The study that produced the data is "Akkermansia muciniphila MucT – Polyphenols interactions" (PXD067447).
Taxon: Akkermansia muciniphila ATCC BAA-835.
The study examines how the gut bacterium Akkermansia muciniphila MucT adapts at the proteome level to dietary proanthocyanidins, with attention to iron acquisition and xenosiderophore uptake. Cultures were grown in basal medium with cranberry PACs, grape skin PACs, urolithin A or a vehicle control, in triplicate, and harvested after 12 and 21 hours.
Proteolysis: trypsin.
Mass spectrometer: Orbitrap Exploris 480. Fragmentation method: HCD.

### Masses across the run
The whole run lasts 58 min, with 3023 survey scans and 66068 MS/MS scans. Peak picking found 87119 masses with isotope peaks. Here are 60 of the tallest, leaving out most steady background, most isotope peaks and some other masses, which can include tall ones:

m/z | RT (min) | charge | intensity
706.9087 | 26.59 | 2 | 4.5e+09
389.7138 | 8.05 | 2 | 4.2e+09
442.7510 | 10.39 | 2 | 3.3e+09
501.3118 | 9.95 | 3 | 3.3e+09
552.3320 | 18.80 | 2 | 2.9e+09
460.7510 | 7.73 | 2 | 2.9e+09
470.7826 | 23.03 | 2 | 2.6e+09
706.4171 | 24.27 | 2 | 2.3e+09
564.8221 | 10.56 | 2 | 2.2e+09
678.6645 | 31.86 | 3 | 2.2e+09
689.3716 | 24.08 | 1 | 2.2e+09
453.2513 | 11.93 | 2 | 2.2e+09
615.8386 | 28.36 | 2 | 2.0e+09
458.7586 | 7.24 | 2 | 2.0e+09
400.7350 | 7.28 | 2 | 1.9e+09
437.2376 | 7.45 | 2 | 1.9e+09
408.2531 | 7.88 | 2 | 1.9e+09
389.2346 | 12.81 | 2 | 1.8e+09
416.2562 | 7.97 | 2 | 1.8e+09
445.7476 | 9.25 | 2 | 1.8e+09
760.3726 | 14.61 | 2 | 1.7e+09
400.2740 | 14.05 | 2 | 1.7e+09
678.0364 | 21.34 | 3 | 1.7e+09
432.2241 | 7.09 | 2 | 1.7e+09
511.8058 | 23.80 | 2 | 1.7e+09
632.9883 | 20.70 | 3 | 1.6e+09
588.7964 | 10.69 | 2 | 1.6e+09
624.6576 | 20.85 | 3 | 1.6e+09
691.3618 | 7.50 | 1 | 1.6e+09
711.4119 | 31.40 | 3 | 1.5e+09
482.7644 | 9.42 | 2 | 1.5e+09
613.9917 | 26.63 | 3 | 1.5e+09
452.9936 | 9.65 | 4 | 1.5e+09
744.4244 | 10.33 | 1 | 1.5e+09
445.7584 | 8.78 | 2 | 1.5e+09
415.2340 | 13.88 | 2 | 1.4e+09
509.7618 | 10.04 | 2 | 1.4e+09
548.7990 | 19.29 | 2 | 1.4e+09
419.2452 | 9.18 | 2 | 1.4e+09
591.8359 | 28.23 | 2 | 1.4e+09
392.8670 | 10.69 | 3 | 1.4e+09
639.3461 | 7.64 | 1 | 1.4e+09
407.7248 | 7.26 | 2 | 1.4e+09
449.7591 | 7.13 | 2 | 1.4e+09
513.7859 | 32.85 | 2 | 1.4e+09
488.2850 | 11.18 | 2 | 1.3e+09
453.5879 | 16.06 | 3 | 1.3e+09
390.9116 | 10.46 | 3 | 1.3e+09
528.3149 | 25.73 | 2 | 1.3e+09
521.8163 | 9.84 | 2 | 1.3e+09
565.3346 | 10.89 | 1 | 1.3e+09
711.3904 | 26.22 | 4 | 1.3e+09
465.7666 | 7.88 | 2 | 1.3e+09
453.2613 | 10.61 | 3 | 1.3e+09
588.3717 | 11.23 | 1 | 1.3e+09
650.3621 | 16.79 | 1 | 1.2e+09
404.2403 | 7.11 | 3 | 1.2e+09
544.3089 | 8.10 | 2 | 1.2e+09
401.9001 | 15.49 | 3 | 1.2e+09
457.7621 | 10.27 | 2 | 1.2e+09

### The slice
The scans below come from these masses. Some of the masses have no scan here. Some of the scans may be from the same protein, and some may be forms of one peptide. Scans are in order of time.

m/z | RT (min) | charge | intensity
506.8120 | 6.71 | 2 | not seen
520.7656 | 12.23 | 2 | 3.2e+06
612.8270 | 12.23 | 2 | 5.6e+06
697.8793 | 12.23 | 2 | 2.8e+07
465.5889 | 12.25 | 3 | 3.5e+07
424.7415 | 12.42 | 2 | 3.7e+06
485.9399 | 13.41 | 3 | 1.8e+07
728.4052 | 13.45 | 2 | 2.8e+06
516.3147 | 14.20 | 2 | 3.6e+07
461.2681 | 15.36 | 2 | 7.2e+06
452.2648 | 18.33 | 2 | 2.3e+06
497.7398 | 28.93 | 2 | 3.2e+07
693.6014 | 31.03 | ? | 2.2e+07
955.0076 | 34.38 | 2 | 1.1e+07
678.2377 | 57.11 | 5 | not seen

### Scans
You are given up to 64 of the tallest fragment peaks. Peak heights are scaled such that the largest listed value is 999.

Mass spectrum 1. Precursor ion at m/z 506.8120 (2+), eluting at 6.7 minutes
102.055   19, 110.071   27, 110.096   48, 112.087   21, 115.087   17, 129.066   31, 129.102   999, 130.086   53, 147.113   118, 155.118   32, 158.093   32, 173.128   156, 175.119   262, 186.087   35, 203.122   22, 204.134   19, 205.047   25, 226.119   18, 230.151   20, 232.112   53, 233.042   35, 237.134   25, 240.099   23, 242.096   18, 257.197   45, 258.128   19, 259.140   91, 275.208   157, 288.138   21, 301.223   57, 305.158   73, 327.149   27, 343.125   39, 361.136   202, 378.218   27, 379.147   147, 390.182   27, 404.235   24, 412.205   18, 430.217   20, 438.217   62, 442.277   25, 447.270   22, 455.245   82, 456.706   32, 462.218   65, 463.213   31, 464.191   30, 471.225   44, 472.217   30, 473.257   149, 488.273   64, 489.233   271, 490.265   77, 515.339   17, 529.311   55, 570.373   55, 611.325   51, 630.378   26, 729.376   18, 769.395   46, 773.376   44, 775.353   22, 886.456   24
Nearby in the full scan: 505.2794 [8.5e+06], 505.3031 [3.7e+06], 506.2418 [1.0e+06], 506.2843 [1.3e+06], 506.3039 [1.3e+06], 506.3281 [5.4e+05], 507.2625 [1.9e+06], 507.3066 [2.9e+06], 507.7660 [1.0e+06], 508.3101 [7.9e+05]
Annotated peaks: no assignments
Match: unidentified

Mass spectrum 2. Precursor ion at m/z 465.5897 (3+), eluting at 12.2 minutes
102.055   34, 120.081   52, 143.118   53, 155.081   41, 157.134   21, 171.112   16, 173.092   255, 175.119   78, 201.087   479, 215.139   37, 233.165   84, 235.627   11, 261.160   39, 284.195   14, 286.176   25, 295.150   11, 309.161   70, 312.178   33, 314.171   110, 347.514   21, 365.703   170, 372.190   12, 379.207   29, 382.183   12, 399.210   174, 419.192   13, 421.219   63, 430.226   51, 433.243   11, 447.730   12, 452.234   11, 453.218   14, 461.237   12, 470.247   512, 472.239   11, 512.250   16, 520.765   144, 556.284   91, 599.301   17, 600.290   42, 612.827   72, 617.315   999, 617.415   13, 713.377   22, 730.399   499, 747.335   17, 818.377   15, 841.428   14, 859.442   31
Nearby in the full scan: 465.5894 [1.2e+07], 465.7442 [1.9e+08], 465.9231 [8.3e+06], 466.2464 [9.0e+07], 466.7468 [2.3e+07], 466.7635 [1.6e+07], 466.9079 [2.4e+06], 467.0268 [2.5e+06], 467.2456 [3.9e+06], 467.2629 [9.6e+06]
Annotated peaks: {"y_1 +R": 175.12, "y_6^2": 379.21, "y_8^2 +AD": 472.24, "y_9^2 +P": 520.77, "y_10^2 +A": 556.28, "y_11^2 +I": 612.83, "b_2 +GI": 171.11, "b_3 +I": 284.20, "y_9-NH3^2": 512.25, "a_2": 143.12}
Match: GIIAPADNTNRPR 90%
Probable second peptide in the scan: AEIFASHR/2 at m/z 465.74, with b_2 201.09, y_2 312.18, b_3 314.17, y_3 399.21, b_4 461.24, y_4 470.25, y_5 617.32, y_6 730.40, y_7 859.44

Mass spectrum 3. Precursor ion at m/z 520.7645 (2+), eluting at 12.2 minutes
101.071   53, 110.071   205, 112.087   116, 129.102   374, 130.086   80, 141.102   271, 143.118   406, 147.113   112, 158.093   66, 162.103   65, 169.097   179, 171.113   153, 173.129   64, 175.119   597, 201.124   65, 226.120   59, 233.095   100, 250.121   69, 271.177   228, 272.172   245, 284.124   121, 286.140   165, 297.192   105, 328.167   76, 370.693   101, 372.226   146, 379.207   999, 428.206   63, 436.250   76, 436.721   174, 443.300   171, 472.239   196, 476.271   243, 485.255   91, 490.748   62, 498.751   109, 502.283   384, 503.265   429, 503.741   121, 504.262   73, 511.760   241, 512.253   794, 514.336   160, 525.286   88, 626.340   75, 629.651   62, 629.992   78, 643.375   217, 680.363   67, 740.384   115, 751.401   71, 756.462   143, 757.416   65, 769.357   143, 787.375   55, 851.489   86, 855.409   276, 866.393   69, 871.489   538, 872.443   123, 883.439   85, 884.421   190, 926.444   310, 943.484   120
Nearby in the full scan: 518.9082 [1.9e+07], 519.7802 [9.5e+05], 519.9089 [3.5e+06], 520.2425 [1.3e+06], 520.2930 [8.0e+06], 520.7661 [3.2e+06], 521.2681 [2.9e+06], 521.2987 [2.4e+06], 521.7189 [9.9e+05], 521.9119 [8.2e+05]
Relative to scan 2, the neutral mass is about 354.23 Da lighter. The two peak together, so the shorter may have broken off the longer in the ion source. Recurring here: that scan's y_1, y_6^2 and y_8^2.
Annotated peaks: {"y_1 +R": 175.12, "y_2 +P": 272.17, "y_6^2": 379.21, "y_7^2 +D": 436.72, "y_8^2 +A": 472.24, "b_2 +PA": 169.10, "b_3 +D": 284.12, "b_7": 769.36, "y_1-NH3": 158.09, "y_4-NH3": 525.29, "y_5-NH3": 626.34, "y_6-NH3": 740.38, "y_6-NH3^2": 370.69, "y_7-NH3": 855.41, "y_7-NH3^2": 428.21, "y_8-NH3": 926.44, "a_2": 141.10, "prec-H2O^2": 511.76, "prec-NH3^2": 512.25, "immonium R-NH3": 112.09}
Match: PADNTNRPR 99%

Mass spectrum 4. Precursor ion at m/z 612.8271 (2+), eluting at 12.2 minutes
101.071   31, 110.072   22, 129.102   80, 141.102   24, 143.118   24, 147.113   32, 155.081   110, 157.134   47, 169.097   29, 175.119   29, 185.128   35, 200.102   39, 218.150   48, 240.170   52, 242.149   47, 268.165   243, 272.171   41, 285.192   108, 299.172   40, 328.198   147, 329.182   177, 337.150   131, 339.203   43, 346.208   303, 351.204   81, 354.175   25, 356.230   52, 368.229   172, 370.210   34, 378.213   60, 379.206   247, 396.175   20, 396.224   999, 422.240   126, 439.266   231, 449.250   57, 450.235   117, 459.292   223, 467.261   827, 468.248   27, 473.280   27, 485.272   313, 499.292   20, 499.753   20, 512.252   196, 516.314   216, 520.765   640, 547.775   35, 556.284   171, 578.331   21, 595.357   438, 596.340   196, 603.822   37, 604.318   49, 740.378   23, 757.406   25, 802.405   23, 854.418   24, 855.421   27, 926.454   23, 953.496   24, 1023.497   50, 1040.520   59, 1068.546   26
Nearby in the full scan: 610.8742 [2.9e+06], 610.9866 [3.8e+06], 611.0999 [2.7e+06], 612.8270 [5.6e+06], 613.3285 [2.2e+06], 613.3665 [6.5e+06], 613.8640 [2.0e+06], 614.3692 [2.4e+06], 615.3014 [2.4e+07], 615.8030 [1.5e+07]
Compared with scan 2, the neutral mass is about 170.11 Da lighter. The two peak together, so the shorter may have broken off the longer in the ion source. Recurring here: scan 2's y_1, y_6^2, y_9^2 and y_10^2.
Annotated peaks: {"y_1 +R": 175.12, "y_2 +P": 272.17, "y_6": 757.41, "y_6^2": 379.21, "y_9 +PAD": 1040.52, "y_9^2": 520.77, "y_10^2 +A": 556.28, "b_2 +IA": 185.13, "b_5 +PAD": 468.25, "y_6-NH3": 740.38, "y_7-H2O": 854.42, "y_9-NH3": 1023.50, "y_9-NH3^2": 512.25, "y_10-NH3^2": 547.78, "b_5-H2O": 450.24, "a_2": 157.13, "prec-H2O^2": 603.82, "prec-NH3^2": 604.32, "y_7-H2O 13C": 855.42}
Match: IAPADNTNRPR 99%

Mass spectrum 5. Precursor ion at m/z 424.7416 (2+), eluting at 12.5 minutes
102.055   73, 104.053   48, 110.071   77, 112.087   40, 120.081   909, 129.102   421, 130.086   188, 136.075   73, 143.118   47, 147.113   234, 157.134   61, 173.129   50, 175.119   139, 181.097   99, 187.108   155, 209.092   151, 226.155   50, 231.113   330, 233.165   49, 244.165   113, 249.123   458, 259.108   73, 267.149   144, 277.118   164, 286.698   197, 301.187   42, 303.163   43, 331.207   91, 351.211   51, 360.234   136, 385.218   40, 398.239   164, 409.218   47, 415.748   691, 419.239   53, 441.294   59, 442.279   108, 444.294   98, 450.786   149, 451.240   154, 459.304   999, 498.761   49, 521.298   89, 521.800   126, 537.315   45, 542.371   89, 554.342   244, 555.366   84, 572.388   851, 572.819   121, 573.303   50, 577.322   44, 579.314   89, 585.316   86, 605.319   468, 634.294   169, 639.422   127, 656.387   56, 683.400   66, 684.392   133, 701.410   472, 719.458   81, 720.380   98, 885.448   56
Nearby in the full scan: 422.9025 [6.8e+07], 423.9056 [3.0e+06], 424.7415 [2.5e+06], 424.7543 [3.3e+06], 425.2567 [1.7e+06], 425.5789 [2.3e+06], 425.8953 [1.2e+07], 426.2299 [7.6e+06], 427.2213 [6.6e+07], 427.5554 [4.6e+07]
Annotated peaks: {"y_1 +K": 147.11, "y_2 +P": 244.17, "y_3 +G": 301.19, "y_4 +P": 398.24, "y_5 +R": 554.34, "y_6 +F": 701.41, "y_6^2": 351.21, "b_3 +FFR": 451.24, "b_5 +PG": 605.32, "b_5^2": 303.16, "y_1-H2O": 129.10, "y_1-NH3": 130.09, "y_2-H2O": 226.16, "y_5-NH3": 537.32, "a_2": 267.15, "a_5": 577.32, "immonium R-NH3": 112.09, "immonium F": 120.08}
Match: FFRPGPK 99%

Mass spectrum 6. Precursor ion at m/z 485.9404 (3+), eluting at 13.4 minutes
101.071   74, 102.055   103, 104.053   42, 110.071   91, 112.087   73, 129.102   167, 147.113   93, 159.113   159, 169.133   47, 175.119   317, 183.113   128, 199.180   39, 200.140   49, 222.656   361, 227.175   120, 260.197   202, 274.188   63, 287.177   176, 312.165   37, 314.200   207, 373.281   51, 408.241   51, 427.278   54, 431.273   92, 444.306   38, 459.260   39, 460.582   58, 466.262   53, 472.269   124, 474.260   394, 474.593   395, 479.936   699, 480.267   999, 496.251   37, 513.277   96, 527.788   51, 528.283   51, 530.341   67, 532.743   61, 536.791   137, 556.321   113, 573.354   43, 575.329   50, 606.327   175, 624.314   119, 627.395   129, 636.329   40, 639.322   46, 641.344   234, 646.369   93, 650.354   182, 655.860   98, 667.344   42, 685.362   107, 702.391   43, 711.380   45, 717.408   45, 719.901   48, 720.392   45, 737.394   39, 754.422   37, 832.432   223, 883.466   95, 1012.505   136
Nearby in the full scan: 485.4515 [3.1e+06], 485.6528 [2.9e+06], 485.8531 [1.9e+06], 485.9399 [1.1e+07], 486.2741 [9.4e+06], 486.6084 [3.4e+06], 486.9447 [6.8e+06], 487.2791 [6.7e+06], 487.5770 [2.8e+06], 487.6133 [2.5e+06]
Annotated peaks: {"y_1 +R": 175.12, "y_3 +IR": 444.31, "y_3^2": 222.66, "y_4^2 +E": 287.18, "y_5 +E": 702.39, "y_6^2 +L": 408.24, "y_7^2 +Q": 472.27, "y_8^2 +E": 536.79, "b_4": 513.28, "b_5 +Q": 641.34, "b_6 +L": 754.42, "b_7 +E": 883.47, "b_8 +E": 1012.51, "y_3-NH3": 427.28, "y_4-NH3": 556.32, "y_5-NH3": 685.36, "y_8-H2O^2": 527.79, "y_8-NH3^2": 528.28, "y_9-NH3^2": 606.33, "y_10-NH3^2": 655.86, "b_4-NH3": 496.25, "b_5-NH3": 624.31, "b_5-H2O^2": 312.17, "b_6-NH3": 737.39, "a_1": 101.07, "a_2": 200.14, "prec-H2O^3": 479.94, "prec-NH3^3": 480.27, "immonium E": 102.06, "immonium R-NH3": 112.09}
Match: QVREQLEEIRR 99%

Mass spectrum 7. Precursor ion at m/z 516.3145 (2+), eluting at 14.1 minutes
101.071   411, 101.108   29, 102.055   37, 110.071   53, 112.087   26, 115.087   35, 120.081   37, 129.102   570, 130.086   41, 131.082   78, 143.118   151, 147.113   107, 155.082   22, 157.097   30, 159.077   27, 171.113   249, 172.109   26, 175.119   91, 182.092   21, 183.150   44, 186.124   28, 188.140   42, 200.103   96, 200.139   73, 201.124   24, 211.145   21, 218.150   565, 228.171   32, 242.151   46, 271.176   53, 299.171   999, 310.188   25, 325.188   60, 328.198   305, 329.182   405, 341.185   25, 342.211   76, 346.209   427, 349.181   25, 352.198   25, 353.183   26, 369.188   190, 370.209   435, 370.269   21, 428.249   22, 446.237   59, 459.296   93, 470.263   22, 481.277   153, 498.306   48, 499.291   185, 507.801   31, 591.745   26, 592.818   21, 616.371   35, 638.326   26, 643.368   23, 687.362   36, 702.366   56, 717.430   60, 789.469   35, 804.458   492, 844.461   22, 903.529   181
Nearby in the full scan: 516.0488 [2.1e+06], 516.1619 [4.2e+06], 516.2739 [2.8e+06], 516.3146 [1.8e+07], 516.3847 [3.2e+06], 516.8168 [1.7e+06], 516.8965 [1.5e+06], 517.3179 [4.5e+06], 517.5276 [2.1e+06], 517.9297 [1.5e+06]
Annotated peaks: {"y_1 +R": 175.12, "y_6": 717.43, "y_7 +S": 804.46, "y_8 +V": 903.53, "b_2 +KV": 228.17, "b_6": 616.37, "b_2-NH3": 211.15, "a_1": 101.11, "prec-NH3^2": 507.80, "immonium Q": 101.07, "immonium R-NH3": 112.09}
Match: KVSTSLLQR 90%

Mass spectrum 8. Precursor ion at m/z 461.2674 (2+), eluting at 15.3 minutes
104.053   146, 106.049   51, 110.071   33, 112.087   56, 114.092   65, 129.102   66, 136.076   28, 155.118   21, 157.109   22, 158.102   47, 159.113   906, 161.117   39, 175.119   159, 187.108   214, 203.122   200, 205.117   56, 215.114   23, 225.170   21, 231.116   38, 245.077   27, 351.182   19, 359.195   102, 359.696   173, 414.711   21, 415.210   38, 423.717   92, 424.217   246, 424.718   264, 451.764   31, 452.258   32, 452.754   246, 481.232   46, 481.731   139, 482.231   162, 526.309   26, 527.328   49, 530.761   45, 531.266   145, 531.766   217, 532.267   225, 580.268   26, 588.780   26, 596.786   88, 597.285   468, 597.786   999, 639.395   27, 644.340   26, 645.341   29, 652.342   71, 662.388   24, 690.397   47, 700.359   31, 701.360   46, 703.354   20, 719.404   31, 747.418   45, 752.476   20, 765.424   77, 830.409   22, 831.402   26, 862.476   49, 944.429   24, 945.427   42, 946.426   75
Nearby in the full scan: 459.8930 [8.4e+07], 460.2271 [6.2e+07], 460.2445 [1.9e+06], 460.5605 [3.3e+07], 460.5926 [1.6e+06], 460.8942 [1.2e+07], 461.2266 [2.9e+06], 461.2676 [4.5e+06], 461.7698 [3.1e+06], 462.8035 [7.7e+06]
Annotated peaks: {"y_1 +R": 175.12, "y_6": 652.34, "y_7 +L": 765.42, "b_5": 527.33, "b_6 +Y": 690.40, "b_7 +G": 747.42, "y_1-H2O": 157.11, "y_2-NH3": 215.11, "prec-H2O^2": 452.26, "prec-NH3^2": 452.75, "immonium R-NH3": 112.09, "immonium Y": 136.08}
Match: RLSIGYGR 90%

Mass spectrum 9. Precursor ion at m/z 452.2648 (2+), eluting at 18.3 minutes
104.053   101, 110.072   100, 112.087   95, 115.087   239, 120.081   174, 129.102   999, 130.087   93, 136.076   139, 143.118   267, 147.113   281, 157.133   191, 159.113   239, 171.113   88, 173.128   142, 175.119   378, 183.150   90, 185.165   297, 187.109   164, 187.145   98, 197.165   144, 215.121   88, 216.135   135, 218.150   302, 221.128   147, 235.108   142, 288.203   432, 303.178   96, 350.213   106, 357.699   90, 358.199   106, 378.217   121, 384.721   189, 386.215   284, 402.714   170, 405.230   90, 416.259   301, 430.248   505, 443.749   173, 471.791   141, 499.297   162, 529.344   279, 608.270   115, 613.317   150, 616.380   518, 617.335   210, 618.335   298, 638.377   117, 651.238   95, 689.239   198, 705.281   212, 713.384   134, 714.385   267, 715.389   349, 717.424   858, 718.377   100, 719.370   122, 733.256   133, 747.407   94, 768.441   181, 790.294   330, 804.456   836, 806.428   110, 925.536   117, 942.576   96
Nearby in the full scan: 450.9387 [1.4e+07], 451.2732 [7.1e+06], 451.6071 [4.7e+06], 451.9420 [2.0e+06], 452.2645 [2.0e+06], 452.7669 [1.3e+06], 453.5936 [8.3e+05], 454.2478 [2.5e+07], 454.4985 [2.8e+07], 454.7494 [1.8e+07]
Against scan 7, the neutral mass is about 128.10 Da lighter. Recurring here: that scan's y_1, y_6 and y_7.
Annotated peaks: {"y_1 +R": 175.12, "y_2 +Q": 303.18, "y_3 +L": 416.26, "y_4 +L": 529.34, "y_5 +S": 616.38, "y_6 +T": 717.42, "y_7 +S": 804.46, "b_2 +VS": 187.11, "y_6-H2O^2": 350.21, "a_2": 159.11, "prec-NH3^2": 443.75, "immonium R-NH3": 112.09}
Match: VSTSLLQR 90%

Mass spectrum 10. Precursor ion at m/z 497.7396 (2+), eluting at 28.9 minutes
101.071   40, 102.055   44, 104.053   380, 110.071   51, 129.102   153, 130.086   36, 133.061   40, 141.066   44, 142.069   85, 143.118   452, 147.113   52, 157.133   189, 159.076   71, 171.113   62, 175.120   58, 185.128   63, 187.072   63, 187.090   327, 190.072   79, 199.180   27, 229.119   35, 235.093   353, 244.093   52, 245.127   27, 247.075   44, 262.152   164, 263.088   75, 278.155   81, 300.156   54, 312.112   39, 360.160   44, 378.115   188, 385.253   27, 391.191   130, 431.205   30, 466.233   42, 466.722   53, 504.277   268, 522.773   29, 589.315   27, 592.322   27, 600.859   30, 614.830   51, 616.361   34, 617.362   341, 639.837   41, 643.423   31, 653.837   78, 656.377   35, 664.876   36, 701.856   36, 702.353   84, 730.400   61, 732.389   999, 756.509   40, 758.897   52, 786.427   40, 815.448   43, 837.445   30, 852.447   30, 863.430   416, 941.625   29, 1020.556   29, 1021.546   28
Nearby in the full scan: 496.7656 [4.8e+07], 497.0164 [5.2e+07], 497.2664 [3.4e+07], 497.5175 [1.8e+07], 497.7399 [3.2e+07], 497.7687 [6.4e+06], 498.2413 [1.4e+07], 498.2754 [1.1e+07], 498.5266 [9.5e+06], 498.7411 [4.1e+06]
Annotated peaks: {"y_1 +R": 175.12, "y_2 +S": 262.15, "y_3 +E": 391.19, "y_4 +L": 504.28, "y_5 +L": 617.36, "y_6 +D": 732.39, "y_7 +M": 863.43, "b_2 +MM": 263.09, "b_3 +D": 378.12, "y_2-NH3": 245.13, "a_2": 235.09, "internal DL": 229.12, "internal MD": 247.08, "internal MDL": 360.16, "immonium E": 102.06, "immonium M": 104.05}
Match: MMDLLESR 99%

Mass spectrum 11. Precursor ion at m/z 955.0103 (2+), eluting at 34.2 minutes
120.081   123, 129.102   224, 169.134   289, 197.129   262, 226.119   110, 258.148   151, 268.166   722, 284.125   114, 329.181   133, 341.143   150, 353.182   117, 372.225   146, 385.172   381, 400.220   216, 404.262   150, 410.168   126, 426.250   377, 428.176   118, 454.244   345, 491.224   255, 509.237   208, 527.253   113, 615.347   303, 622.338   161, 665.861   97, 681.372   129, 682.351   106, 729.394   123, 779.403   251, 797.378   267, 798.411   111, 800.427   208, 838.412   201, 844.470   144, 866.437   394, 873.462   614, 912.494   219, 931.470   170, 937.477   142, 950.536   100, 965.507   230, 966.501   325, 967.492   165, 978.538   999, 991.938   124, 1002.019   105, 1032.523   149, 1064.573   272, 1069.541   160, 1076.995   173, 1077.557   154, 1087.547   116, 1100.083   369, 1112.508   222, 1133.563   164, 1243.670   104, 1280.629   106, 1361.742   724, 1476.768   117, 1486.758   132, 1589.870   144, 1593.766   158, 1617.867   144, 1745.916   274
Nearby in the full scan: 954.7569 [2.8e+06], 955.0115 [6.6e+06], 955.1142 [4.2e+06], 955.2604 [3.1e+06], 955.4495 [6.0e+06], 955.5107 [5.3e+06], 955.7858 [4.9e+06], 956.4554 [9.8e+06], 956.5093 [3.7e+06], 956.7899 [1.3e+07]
Annotated peaks: {"y_6": 844.47, "b_8": 978.54, "immonium F": 120.08}
Match: LLHFC[Propionamide]PVPSWRRNGR 30%

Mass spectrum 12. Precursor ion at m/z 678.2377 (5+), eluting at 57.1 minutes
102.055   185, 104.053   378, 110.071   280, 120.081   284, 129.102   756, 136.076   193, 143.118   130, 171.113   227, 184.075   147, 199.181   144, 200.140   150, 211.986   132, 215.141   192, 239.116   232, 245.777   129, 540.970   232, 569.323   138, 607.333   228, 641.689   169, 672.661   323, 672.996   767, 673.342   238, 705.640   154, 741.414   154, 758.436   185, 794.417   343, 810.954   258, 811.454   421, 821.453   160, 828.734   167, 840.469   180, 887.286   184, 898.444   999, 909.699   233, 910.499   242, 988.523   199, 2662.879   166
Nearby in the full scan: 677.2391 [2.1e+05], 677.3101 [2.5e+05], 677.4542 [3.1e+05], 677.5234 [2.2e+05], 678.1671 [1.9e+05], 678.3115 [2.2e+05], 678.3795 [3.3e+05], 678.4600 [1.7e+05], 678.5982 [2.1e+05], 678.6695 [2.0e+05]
Annotated peaks: no assignments
Match: unassigned

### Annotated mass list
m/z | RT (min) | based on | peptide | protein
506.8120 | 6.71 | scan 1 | unknown | -
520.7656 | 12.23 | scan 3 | PADNTNRPR | Cell divisionFtsK/SpoIIIE (B2UPB4)
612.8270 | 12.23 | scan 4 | IAPADNTNRPR | Cell divisionFtsK/SpoIIIE (B2UPB4)
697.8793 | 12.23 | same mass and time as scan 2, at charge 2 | GIIAPADNTNRPR | Cell divisionFtsK/SpoIIIE (B2UPB4)
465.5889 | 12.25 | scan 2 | GIIAPADNTNRPR | Cell divisionFtsK/SpoIIIE (B2UPB4)
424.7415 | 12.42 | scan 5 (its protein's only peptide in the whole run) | FFRPGPK | site-specific DNA-methyltransferase (adenine-specific) (B2UMC2) (rests on one peptide)
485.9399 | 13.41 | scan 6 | QVREQLEEIRR | Glycosyl transferase family 2 (B2UQP0)
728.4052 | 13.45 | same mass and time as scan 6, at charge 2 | QVREQLEEIRR | Glycosyl transferase family 2 (B2UQP0)
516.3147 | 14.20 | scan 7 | KVSTSLLQR | Cell divisionFtsK/SpoIIIE (B2UPB4)
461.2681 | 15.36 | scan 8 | RLSIGYGR | Cell divisionFtsK/SpoIIIE (B2UPB4)
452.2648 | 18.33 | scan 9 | VSTSLLQR | Cell divisionFtsK/SpoIIIE (B2UPB4)
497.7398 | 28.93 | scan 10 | MMDLLESR | Cell divisionFtsK/SpoIIIE (B2UPB4)
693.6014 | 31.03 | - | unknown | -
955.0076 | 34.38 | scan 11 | LLHFC[Propionamide]PVPSWRRNGR (only a guess) | Glycosyl transferase family 2 (B2UQP0), if the peptide is right
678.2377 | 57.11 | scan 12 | unknown | -

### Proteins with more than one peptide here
- Scans 2, 3, 4, 7, 8, 9 and 10: 7 peptides of Cell divisionFtsK/SpoIIIE (Amuc_2076, B2UPB4). These scans cover residues 773-789 and 793-813 of its 818 residues.